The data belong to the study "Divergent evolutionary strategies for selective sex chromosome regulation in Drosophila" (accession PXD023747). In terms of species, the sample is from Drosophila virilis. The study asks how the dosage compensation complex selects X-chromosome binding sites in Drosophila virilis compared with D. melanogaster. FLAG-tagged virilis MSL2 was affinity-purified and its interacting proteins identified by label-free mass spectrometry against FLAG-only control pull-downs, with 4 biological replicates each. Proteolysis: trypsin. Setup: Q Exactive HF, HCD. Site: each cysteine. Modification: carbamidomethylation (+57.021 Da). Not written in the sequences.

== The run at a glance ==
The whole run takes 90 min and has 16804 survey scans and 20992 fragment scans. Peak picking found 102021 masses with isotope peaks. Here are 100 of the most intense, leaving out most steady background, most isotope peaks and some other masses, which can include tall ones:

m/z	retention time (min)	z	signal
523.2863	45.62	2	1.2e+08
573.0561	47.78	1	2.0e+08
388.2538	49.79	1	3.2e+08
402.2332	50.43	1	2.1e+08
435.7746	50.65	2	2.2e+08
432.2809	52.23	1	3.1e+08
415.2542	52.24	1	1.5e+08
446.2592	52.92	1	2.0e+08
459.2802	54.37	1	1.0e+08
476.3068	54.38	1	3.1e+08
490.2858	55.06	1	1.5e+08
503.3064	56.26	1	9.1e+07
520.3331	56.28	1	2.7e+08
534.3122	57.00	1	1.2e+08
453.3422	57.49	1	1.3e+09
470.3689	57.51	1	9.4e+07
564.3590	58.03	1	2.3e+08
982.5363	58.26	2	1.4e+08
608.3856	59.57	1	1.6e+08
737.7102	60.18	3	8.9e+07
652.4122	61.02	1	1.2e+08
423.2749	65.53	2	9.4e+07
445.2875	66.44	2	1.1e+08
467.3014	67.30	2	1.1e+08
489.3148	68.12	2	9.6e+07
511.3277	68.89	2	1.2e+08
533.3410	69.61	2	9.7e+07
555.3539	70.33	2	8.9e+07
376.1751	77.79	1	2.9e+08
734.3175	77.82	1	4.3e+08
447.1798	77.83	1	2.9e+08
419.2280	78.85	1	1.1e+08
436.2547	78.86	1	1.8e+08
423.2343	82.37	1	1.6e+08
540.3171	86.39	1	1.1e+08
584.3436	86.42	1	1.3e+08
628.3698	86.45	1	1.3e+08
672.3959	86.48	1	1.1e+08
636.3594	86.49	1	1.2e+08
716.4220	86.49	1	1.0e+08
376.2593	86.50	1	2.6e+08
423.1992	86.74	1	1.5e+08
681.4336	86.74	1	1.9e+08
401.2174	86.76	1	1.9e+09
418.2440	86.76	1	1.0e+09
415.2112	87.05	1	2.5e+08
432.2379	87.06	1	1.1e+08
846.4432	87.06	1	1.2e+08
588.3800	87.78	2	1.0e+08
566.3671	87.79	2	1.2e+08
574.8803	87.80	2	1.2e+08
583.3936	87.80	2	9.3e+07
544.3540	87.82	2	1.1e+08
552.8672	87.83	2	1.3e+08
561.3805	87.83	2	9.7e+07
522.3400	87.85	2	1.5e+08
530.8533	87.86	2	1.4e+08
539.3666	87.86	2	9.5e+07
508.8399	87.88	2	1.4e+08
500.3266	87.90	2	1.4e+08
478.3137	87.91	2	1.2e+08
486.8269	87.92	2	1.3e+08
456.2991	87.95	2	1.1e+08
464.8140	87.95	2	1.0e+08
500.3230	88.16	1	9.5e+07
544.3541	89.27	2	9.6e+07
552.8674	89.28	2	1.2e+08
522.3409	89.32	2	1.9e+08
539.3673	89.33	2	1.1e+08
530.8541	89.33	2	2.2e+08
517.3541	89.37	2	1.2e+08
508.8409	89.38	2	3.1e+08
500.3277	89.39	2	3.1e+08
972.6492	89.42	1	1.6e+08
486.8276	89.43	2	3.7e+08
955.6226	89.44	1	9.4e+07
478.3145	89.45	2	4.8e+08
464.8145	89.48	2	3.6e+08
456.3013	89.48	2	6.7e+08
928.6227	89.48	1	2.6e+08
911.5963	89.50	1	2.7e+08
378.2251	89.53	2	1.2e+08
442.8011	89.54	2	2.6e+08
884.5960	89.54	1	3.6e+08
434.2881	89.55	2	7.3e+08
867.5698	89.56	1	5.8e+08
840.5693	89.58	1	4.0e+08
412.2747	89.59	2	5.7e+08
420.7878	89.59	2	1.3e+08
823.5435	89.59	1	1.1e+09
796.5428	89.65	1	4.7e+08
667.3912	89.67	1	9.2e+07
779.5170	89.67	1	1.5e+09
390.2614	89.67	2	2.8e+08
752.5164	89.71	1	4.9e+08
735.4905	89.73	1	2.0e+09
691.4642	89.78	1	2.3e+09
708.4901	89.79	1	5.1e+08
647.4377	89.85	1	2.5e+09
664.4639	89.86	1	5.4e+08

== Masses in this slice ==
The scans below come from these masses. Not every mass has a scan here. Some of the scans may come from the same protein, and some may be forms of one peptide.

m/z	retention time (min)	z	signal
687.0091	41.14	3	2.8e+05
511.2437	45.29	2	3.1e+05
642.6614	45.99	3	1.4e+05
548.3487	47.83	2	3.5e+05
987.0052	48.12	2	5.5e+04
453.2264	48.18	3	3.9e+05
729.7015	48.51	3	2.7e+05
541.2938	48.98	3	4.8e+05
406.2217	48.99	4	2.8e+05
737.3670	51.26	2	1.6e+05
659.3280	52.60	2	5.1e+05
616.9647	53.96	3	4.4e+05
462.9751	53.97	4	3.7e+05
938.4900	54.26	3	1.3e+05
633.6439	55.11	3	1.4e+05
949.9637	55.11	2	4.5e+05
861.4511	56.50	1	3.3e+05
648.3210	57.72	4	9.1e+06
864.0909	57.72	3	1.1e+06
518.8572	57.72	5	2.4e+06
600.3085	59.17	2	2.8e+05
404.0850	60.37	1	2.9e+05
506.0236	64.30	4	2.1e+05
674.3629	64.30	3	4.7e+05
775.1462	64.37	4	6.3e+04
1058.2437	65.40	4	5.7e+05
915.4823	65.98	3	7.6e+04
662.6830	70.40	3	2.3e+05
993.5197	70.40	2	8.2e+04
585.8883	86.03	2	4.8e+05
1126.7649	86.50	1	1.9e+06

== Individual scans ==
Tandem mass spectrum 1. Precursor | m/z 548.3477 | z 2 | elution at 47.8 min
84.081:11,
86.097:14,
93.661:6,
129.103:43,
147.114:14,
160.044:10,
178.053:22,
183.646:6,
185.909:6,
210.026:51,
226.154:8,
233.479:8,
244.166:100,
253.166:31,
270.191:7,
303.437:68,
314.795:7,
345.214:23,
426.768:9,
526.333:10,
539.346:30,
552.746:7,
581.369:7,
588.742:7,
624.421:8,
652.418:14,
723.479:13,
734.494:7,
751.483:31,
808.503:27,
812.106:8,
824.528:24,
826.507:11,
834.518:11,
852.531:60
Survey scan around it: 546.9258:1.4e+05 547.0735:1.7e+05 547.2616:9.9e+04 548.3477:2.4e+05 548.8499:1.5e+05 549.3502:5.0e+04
Interpreted peaks:
- y1 +K, 147.114
- y2 +P, 244.166
- y3 +T, 345.214
- y8, 826.507
- b2 +LR, 270.191
- b5 +PTL, 581.369
- b6 +A, 652.418
- b7 +V, 751.483
- b8 +T, 852.531
- b8 2+, 426.768
- y1-H2O, 129.103
- y2-H2O, 226.154
- y8-H2O, 808.503
- b2-NH3, 253.166
- b8-H2O, 834.518
- a6, 624.421
- prec-H2O 2+, 539.346
- imm. K-NH3, 84.081
- imm. L/I, 86.097
Peptide: LRPTLAVTPK 99%
Source protein: Uncharacterized protein, isoform A (Dvir\GJ10260, B4M4D2)

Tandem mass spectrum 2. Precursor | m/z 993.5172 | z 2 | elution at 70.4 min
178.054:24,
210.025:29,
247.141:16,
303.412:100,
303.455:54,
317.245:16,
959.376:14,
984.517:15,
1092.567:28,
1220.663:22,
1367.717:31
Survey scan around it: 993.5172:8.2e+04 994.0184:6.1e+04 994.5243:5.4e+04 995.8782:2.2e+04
Interpreted peaks:
- y9, 1092.567
- y10 +K, 1220.663
- y11 +F, 1367.717
- b2 +FV, 247.141
- prec-H2O 2+, 984.517
Peptide: FVSDGIFKAELNEFLTR 90%
Source protein: 40S ribosomal protein S3 (Dvir\RpS3, B4M0Q7)

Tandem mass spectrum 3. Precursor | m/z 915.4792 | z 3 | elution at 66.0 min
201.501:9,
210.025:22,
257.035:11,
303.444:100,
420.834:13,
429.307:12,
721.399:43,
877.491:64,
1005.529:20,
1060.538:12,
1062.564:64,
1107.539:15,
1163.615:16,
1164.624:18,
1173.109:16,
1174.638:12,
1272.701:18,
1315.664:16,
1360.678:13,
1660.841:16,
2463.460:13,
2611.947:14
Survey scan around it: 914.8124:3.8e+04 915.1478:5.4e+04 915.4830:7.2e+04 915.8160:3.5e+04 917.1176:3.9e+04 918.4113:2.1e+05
Interpreted peaks:
- y6, 721.399
- y8 +GV, 877.491
- y9 +Q, 1005.529
- y10 +G, 1062.564
- y11 +T, 1163.615
- b9, 1060.538
- b11 +LV, 1272.701
- y20-NH3 2+, 1107.539
- y11 isotope, 1164.624
Peptide: IGEVLDNRYLVSGYTGQGVFSNVVR isolated at M+2 85%; or IGEVLDN[Deamidated]RYLVSGYTGQGVFSNVVR isolated at M+1 5%
Source protein: Serine/threonine-protein kinase PRP4 homolog (Dvir\GJ12690, B4LHD5)

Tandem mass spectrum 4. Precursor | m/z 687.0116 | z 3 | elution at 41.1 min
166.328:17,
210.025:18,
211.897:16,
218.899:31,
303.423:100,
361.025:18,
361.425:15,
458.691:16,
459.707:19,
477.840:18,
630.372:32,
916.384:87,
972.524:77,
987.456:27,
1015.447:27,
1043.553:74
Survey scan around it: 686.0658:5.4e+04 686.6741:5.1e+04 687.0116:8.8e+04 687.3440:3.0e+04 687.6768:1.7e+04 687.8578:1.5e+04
Interpreted peaks:
- y5, 630.372
- y9, 972.524
- y10 +A, 1043.553
- b11, 916.384
- b11 2+, 458.691
- b12 +V, 1015.447
- a12, 987.456
Peptide: SSNDRGAGGGGVAGGEVNNVKR isolated at M+1 60%
Source protein: RRM domain-containing protein (Dvir\GJ10904, B4M4A9), if the peptide is right

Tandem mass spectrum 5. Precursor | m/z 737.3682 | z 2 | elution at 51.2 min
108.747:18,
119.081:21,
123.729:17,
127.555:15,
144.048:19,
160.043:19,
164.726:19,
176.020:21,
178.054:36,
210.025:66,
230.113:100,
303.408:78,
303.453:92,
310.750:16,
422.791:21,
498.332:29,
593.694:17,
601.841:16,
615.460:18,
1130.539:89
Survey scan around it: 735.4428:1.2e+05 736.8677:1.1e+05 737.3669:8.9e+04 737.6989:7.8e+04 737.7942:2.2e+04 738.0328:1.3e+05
Interpreted peaks:
- y10, 1130.539
- b2 +TQ, 230.113
Peptide: TQLPSSEDELTPR isolated at M+1 60%
Source protein: Uncharacterized protein, isoform A (Dvir\GJ10260, B4M4D2), if the peptide is right

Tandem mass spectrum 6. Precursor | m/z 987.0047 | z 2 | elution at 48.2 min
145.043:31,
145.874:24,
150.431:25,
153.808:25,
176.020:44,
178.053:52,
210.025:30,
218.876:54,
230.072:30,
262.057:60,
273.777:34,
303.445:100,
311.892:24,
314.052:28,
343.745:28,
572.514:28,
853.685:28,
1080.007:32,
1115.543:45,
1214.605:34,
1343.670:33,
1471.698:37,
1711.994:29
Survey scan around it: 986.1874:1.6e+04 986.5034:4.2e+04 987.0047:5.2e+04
Interpreted peaks:
- y11, 1115.543
- y12 +V, 1214.605
- y13 +E, 1343.670
- y14 +Q, 1471.698
Peptide: TTKAVQEVADASETPAPTR isolated at M+1 60%
Source protein: Uncharacterized protein, isoform A (Dvir\GJ10260, B4M4D2), if the peptide is right

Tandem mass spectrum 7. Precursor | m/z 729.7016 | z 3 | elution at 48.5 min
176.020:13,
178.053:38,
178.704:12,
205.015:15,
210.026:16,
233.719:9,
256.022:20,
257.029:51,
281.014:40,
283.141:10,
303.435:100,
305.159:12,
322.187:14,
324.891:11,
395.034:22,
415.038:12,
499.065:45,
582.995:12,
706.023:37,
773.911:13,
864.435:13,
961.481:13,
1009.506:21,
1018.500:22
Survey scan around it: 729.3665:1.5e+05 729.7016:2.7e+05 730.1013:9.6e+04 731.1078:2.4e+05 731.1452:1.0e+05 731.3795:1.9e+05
Interpreted peaks:
- y2 +FR, 322.187
- y8, 864.435
- y9 +P, 961.481
- y10 +G, 1018.500
- y21 2+, 1009.506
- b4, 283.141
- y2-NH3, 305.159
Peptide: APGGSGVDKKGDVGPGAGEVEFR isolated at M+1 90%
Source protein: Plectin/eS10 N-terminal domain-containing protein (Dvir\GJ15969, B4MAS4)

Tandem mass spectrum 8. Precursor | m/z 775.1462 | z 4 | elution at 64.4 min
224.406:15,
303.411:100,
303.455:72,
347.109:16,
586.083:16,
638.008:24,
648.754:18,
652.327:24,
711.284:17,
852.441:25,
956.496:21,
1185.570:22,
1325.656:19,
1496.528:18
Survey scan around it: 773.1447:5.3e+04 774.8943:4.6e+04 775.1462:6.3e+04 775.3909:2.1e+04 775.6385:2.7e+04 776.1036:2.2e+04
Interpreted peaks:
- y18 2+, 956.496
- y18 3+, 638.008
- b6, 652.327
- b8 +VT, 852.441
- b11 +FAD, 1185.570
Peptide: SRGFGFVTFADPANVNHVLQSGPHTLDGR isolated at M+1 60%
Source protein: RRM domain-containing protein (Dvir\GJ21323, B4LRP0), if the peptide is right

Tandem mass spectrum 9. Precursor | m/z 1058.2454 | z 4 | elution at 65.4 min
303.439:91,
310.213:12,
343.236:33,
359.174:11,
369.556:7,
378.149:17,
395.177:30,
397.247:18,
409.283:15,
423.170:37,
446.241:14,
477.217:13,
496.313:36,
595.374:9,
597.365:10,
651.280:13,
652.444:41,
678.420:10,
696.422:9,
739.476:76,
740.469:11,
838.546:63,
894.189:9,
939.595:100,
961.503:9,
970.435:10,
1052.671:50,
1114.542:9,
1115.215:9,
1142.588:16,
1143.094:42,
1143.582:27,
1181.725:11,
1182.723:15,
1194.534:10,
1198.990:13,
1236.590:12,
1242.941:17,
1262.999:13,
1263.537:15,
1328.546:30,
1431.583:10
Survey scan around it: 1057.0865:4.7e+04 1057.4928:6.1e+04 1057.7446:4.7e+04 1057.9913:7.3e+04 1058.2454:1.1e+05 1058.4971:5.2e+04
Interpreted peaks:
- y3 +VPK, 343.236
- y6 +PVI, 652.444
- y7 +S, 739.476
- y8 +V, 838.546
- y9 +T, 939.595
- y10 +I, 1052.671
- y11 +E, 1181.725
- b4, 423.170
- b6 +VE, 651.280
- a4, 395.177
- PVI internal, 310.213
- SPVI internal, 397.247
- PVIV internal, 409.283
- y11 isotope, 1182.723
Peptide: GMAYVEYATAEDCESAMKHMDGGQIDGQEITVSPVIVPK isolated at M+3 60%
Source protein: RRM domain-containing protein (Dvir\GJ10904, B4M4A9), if the peptide is right

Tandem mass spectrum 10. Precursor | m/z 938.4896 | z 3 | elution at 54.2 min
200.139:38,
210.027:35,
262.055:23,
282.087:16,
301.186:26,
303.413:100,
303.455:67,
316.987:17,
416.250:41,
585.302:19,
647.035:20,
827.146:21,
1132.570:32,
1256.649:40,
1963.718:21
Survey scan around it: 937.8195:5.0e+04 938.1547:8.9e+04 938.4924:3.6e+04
Interpreted peaks:
- y4, 416.250
- b2 +AK, 200.139
- b3 +T, 301.186
Peptide: AKTPVVVAEPTKANDVEIDSAEMPATK isolated at M+2 55%
Source protein: Uncharacterized protein, isoform A (Dvir\GJ10260, B4M4D2), if the peptide is right

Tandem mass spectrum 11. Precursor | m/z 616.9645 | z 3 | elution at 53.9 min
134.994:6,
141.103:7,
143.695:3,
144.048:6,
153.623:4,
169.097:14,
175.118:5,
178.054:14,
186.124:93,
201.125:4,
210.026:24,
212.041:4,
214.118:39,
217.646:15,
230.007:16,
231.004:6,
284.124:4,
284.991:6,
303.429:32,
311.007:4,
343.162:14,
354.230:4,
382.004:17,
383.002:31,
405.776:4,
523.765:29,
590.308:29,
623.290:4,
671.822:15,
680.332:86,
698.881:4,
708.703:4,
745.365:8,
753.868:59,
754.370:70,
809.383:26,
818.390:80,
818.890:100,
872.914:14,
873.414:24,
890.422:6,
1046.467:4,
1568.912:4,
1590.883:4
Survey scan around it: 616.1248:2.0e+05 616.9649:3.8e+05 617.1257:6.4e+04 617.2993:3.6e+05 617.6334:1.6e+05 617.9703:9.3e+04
Interpreted peaks:
- y1 +R, 175.118
- y5, 590.308
- y7 +YH, 890.422
- y8 2+ +R, 523.765
- y11 2+ +PTD, 680.332
- y12 2+ +F, 753.868
- y13 2+ +E, 818.390
- b2 +NV, 214.118
- b3 +E, 343.162
- b13 2+, 809.383
- y7-NH3, 873.414
- y10-NH3 2+, 623.290
- y11-NH3 2+, 671.822
- y12-NH3 2+, 745.365
- a2, 186.124
- y12 2+ isotope, 754.370
- y13 2+ isotope, 818.890
Peptide: NVEFPTDRYHPNFGR 99%
Source protein: RRM domain-containing protein (Dvir\GJ10904, B4M4A9)

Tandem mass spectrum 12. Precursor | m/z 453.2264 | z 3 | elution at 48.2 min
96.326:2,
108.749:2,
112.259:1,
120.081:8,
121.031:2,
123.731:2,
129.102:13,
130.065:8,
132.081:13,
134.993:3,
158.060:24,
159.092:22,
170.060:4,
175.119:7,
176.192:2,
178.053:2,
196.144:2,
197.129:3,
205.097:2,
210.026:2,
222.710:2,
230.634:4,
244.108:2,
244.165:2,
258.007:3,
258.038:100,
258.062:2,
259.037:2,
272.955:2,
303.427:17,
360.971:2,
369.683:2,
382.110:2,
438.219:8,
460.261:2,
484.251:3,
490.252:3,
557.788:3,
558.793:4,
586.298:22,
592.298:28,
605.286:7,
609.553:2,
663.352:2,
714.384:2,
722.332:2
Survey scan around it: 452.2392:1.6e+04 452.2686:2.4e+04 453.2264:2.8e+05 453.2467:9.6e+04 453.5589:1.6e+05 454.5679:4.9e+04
Interpreted peaks:
- y1 +R, 175.119
- y3 +RE, 460.261
- y3 2+, 230.634
- y5 2+ +YD, 369.683
- y7 2+ +TK, 484.251
- y8 2+ +F, 557.788
- y9 2+ +G, 586.298
- b2 +WG, 244.108
- imm. F, 120.081
- imm. W, 159.092
Peptide: WGFTKYDRER 99%
Source protein: Large ribosomal subunit protein uL16 (Dvir\GJ11194, B4MCB4)

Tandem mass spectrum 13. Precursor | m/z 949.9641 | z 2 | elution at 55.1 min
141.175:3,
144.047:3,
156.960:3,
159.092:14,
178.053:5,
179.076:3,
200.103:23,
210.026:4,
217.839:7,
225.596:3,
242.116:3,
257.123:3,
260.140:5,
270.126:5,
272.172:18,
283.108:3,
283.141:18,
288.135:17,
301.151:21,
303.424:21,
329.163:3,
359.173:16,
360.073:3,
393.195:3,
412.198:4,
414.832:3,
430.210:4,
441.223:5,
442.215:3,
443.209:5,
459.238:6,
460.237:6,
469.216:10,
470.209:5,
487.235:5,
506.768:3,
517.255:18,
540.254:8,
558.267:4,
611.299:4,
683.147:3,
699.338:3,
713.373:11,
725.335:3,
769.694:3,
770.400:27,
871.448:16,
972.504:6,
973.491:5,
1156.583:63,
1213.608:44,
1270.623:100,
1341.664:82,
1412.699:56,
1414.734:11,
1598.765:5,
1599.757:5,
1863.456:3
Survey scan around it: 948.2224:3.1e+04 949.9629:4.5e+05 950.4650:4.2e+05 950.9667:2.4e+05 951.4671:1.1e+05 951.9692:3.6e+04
Interpreted peaks:
- y2 +PR, 272.172
- y4 +GM, 460.237
- y5 +G, 517.255
- y7 +PV, 713.373
- y8 +G, 770.400
- y9 +T, 871.448
- y10 +T, 972.504
- y12 +PS, 1156.583
- y13 +G, 1213.608
- y14 +G, 1270.623
- y15 +A, 1341.664
- y16 +A, 1412.699
- y17 +W, 1598.765
- b2 +AQ, 200.103
- b3 +T, 301.151
- b4 +W, 487.235
- b5 +A, 558.267
- y4-NH3, 443.209
- b3-H2O, 283.141
- b4-H2O, 469.216
- b4-NH3, 470.209
- b5-H2O, 540.254
- b6-H2O, 611.299
- b8-H2O, 725.335
- a4, 459.238
- GPS internal, 242.116
- AAGG internal, 257.123
- TW-CO internal, 260.140
- TW-H2O internal, 270.126
- TW internal, 288.135
- WAA internal, 329.163
- TWA internal, 359.173
- TWAA internal, 430.210
- PVGGM internal, 442.215
- imm. W, 159.092
- y17 isotope, 1599.757
Peptide: AQTWAAGGPSTTGPVGGMPR 99%
Source protein: RRM domain-containing protein (Dvir\GJ21323, B4LRP0)

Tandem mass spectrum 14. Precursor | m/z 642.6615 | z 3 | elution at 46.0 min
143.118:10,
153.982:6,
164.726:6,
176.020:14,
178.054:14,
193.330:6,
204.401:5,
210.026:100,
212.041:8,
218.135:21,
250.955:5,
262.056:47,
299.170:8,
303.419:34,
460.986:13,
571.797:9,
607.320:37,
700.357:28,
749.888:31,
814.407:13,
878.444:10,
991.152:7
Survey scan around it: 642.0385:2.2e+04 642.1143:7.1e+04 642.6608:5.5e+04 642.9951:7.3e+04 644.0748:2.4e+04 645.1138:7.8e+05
Interpreted peaks:
- y11 2+, 571.797
- y12 2+ +A, 607.320
- y14 2+ +AD, 700.357
- y15 2+ +V, 749.888
- y16 2+ +E, 814.407
- y17 2+ +Q, 878.444
- b3 +AVQ, 299.170
- a2, 143.118
Peptide: AVQEVADASETPAPTRAGR 90%
Source protein: Uncharacterized protein, isoform A (Dvir\GJ10260, B4M4D2)

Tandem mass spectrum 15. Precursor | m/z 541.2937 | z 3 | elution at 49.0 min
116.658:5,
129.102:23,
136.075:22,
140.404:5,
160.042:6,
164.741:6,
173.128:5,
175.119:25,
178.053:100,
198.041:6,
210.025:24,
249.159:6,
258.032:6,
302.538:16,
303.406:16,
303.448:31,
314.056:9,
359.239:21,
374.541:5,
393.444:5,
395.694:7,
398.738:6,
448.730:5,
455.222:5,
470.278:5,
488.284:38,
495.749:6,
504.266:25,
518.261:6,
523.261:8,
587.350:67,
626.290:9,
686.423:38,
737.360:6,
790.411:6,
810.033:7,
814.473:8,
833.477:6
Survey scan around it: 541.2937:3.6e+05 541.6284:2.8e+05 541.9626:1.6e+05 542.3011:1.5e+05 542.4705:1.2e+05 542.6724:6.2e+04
Interpreted peaks:
- y1 +R, 175.119
- y3 +AL, 359.239
- y4 +E, 488.284
- y5 +V, 587.350
- y6 +V, 686.423
- y7 +Q, 814.473
- b6, 737.360
- b9 2+ +AQV, 518.261
- y4-H2O, 470.278
- y7-H2O 2+, 398.738
- b7-H2O 2+, 395.694
- imm. Y, 136.075
Peptide: SSDRYKAQVVEALR 99%
Source protein: Large ribosomal subunit protein uL16 (Dvir\GJ11194, B4MCB4)

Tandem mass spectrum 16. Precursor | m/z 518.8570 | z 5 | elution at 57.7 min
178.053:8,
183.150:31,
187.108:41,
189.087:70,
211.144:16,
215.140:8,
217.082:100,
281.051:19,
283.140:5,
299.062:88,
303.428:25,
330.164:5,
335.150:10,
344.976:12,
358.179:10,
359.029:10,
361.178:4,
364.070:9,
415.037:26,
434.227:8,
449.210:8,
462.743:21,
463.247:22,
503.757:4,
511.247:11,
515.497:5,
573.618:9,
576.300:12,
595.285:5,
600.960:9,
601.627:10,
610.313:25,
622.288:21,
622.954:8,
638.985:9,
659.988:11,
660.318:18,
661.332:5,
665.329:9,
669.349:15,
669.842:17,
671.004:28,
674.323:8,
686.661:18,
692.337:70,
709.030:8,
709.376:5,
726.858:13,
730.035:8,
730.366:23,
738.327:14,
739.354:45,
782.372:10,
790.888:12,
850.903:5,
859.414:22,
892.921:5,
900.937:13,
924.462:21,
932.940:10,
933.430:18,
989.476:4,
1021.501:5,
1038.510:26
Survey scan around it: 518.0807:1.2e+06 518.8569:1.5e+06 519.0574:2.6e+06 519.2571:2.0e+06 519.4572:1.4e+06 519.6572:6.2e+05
Interpreted peaks:
- y2 +CR, 335.150
- y3 +K, 463.247
- y4 +F, 610.313
- y5 +E, 739.354
- y6 2+ +K, 434.227
- y7 +G, 924.462
- y7 2+, 462.743
- y8 +N, 1038.510
- y9 2+ +L, 576.300
- y10 2+ +W, 669.349
- y11 2+ +D, 726.858
- y12 2+ +Q, 790.888
- y13 2+ +H, 859.414
- y14 2+ +M[Oxidation], 932.940
- y14 3+, 622.288
- y15 2+ +I, 989.476
- y15 3+, 659.988
- y16 3+ +P, 692.337
- y17 3+ +L, 730.035
- b2 +SV, 187.108
- y5-H2O 2+, 361.178
- y8-NH3, 1021.501
- y8-NH3 2+, 511.247
- y12-NH3 2+, 782.372
- y13-NH3 2+, 850.903
- y14-CH4SO 2+, 900.937
- SEL internal, 330.164
- PIM[Oxidation] internal, 358.179
- PIM[Oxidation]HQD internal, 738.327
- y15 3+ isotope, 660.318
Peptide: SVSELPIM[Oxidation]HQDWLNGKEFKCR 99%

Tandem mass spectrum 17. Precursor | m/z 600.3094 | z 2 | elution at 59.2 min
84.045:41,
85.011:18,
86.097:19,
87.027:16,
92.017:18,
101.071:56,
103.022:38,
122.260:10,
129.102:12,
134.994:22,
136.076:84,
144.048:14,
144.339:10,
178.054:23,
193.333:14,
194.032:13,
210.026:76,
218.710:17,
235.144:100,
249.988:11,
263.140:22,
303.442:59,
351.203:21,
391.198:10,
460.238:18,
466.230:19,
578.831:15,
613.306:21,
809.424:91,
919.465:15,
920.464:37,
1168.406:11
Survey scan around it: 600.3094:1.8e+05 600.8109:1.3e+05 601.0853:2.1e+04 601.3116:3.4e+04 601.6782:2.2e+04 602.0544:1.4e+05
Interpreted peaks:
- y3 +GFK, 351.203
- y4 +D, 466.230
- y5 +F, 613.306
- y7 +PV, 809.424
- b2 +YV, 263.140
- b3 +Q, 391.198
- y1-H2O, 129.102
- y8-H2O, 919.465
- y8-NH3, 920.464
- y8-H2O 2+, 460.238
- a2, 235.144
- imm. Q-NH3, 84.045
- imm. Q, 101.071
- imm. Y, 136.076
Peptide: YVQPVFDGFK 99%
Source protein: U5 small nuclear ribonucleoprotein 200 kDa helicase (Dvir\GJ11781, B4LDY9)

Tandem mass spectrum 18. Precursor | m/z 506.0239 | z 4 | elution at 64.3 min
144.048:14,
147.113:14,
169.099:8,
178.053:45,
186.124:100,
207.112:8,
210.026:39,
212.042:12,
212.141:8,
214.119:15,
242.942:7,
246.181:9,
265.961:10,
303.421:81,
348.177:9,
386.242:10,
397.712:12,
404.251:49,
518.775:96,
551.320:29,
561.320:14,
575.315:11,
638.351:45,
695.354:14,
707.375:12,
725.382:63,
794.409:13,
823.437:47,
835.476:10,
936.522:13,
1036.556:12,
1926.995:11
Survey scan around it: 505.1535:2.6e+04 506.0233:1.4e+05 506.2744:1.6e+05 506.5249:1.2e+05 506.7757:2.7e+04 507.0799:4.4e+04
Interpreted peaks:
- y1 +K, 147.113
- y2 +V, 246.181
- y4 +GT, 404.251
- y5 +F, 551.320
- y6 +S, 638.351
- y7 +S, 725.382
- b2 +NV, 214.119
- b6, 695.354
- b6 2+, 348.177
- b7 +V, 794.409
- b7 2+, 397.712
- b9 2+ +LE, 518.775
- b10 2+ +I, 575.315
- y4-H2O, 386.242
- y7-H2O, 707.375
- a2, 186.124
Peptide: NVTKDHVLEIFSSFGTVK 99%
Source protein: RRM domain-containing protein (Dvir\GJ10904, B4M4A9)

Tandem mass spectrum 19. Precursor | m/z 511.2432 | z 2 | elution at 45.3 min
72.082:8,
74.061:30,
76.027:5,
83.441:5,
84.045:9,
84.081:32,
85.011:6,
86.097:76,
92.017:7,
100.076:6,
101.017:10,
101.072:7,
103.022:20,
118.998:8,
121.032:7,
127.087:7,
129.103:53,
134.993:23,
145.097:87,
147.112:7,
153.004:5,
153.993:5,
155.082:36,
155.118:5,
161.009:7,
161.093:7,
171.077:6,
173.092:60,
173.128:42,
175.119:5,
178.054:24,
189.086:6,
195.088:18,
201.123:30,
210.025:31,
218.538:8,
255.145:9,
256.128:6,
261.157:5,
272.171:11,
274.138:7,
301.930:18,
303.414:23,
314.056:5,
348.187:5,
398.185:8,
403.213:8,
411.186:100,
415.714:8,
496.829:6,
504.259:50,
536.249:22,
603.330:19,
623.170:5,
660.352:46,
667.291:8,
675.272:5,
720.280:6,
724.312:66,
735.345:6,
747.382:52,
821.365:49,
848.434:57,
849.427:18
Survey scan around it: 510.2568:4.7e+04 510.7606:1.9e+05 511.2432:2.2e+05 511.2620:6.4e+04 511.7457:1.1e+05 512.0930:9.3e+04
Interpreted peaks:
- y1 +K, 147.112
- y2 +N, 261.157
- y3 +S, 348.187
- y5 +GM, 536.249
- y6 +M, 667.291
- y7 +G, 724.312
- y8 +P, 821.365
- y8 2+, 411.186
- b2 +LS, 201.123
- y1-H2O, 129.103
- a2, 173.128
- imm. K-NH3, 84.081
- imm. L/I, 86.097
Peptide: LSPGMGMSNK 99%
Source protein: Uncharacterized protein, isoform A (Dvir\GJ10260, B4M4D2)
Another precursor seems to contribute: TATSGVTMPR/2 at m/z 510.76, with b2 173.092, y1 175.119, y2 272.171, b3 274.138, y3 403.213, y4 504.259, y5 603.330, y6 660.352, y7 747.382, y8 848.434

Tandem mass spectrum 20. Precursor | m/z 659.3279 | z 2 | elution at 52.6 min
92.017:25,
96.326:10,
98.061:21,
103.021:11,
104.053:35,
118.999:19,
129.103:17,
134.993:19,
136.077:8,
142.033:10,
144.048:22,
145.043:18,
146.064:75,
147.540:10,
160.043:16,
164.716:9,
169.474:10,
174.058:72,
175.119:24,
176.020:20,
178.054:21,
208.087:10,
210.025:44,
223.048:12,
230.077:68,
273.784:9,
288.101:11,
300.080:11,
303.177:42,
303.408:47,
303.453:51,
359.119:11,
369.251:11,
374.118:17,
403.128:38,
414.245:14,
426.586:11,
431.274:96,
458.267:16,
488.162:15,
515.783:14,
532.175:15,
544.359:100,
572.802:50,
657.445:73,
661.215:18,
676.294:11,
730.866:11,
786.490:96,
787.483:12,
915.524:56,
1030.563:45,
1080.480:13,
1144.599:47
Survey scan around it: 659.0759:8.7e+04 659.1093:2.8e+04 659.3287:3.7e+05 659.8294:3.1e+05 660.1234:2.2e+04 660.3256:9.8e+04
Interpreted peaks:
- y1 +R, 175.119
- y2 +Q, 303.177
- y3 +K, 431.274
- y4 +I, 544.359
- y5 +I, 657.445
- y6 +E, 786.490
- y7 +E, 915.524
- y7 2+, 458.267
- y8 +D, 1030.563
- y8 2+, 515.783
- y9 +N, 1144.599
- y9 2+, 572.802
- b1 +[Acetyl]-M, 174.058
- b2 +N, 288.101
- b3 +D, 403.128
- b4 +E, 532.175
- b5 +E, 661.215
- y3-NH3, 414.245
- a1, 146.064
- ND internal, 230.077
- NDE internal, 359.119
- DEE internal, 374.118
- NDEE internal, 488.162
- imm. M, 104.053
Peptide: [Acetyl]-MNDEEIIKQR 99%
Source protein: THO complex protein 7 (Dvir\GJ12688, B4LHD6)

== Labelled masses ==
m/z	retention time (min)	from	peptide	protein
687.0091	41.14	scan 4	SSNDRGAGGGGVAGGEVNNVKR isolated at M+1 (uncertain)	RRM domain-containing protein (B4M4A9), if the peptide is right
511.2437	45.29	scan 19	LSPGMGMSNK	Uncharacterized protein, isoform A (B4M4D2)
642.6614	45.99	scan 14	AVQEVADASETPAPTRAGR	Uncharacterized protein, isoform A (B4M4D2)
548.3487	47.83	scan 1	LRPTLAVTPK	Uncharacterized protein, isoform A (B4M4D2)
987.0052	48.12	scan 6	TTKAVQEVADASETPAPTR isolated at M+1 (uncertain)	Uncharacterized protein, isoform A (B4M4D2), if the peptide is right
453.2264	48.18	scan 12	WGFTKYDRER	Large ribosomal subunit protein uL16 (B4MCB4)
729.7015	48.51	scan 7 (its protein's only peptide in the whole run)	APGGSGVDKKGDVGPGAGEVEFR isolated at M+1	Plectin/eS10 N-terminal domain-containing protein (B4MAS4) (rests on one peptide)
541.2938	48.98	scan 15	SSDRYKAQVVEALR	Large ribosomal subunit protein uL16 (B4MCB4)
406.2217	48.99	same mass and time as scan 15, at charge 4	SSDRYKAQVVEALR	Large ribosomal subunit protein uL16 (B4MCB4)
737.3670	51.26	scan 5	TQLPSSEDELTPR isolated at M+1 (uncertain)	Uncharacterized protein, isoform A (B4M4D2), if the peptide is right
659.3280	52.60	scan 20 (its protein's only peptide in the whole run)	[Acetyl]-MNDEEIIKQR	THO complex protein 7 (B4LHD6) (rests on one peptide)
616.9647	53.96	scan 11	NVEFPTDRYHPNFGR	RRM domain-containing protein (B4M4A9)
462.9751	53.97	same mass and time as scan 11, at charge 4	NVEFPTDRYHPNFGR	RRM domain-containing protein (B4M4A9)
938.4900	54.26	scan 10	AKTPVVVAEPTKANDVEIDSAEMPATK isolated at M+2 (uncertain)	Uncharacterized protein, isoform A (B4M4D2), if the peptide is right
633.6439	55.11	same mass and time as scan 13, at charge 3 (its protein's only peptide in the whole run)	AQTWAAGGPSTTGPVGGMPR	RRM domain-containing protein (B4LRP0) (rests on one peptide)
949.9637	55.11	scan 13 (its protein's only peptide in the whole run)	AQTWAAGGPSTTGPVGGMPR	RRM domain-containing protein (B4LRP0) (rests on one peptide)
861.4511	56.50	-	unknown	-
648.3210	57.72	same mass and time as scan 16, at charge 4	SVSELPIM[Oxidation]HQDWLNGKEFKCR	-
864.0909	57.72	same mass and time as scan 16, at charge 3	SVSELPIM[Oxidation]HQDWLNGKEFKCR	-
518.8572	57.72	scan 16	SVSELPIM[Oxidation]HQDWLNGKEFKCR	-
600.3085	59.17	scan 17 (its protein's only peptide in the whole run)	YVQPVFDGFK	U5 small nuclear ribonucleoprotein 200 kDa helicase (B4LDY9) (rests on one peptide)
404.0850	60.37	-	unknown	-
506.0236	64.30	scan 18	NVTKDHVLEIFSSFGTVK	RRM domain-containing protein (B4M4A9)
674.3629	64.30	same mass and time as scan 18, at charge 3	NVTKDHVLEIFSSFGTVK	RRM domain-containing protein (B4M4A9)
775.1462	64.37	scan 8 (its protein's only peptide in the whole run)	SRGFGFVTFADPANVNHVLQSGPHTLDGR isolated at M+1 (uncertain)	RRM domain-containing protein (B4LRP0), if the peptide is right (rests on one peptide)
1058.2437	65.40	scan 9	GMAYVEYATAEDCESAMKHMDGGQIDGQEITVSPVIVPK isolated at M+3 (uncertain)	RRM domain-containing protein (B4M4A9), if the peptide is right
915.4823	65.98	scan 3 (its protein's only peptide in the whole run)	IGEVLDNRYLVSGYTGQGVFSNVVR isolated at M+2	Serine/threonine-protein kinase PRP4 homolog (B4LHD5) (rests on one peptide)
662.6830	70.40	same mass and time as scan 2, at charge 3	FVSDGIFKAELNEFLTR	Dvir\RpS3
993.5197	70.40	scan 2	FVSDGIFKAELNEFLTR	Dvir\RpS3
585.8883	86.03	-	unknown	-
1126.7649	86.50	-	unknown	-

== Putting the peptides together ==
- Scans 1, 14 and 19: 3 peptides of Uncharacterized protein, isoform A (Dvir\GJ10260, B4M4D2). These scans cover residues 317-326, 494-503 and 3678-3696 of its 3727 residues. Scans 5, 6 and 10 may belong here too.
- Scans 11 and 18: 2 peptides of RRM domain-containing protein (Dvir\GJ10904, B4M4A9). These scans cover residues 238-270 of its 381 residues. Scans 4 and 9 may belong here too.
- Scans 12 and 15: 2 peptides of Large ribosomal subunit protein uL16 (Dvir\GJ11194, B4MCB4). These scans cover residues 140-153 and 171-180 of its 218 residues.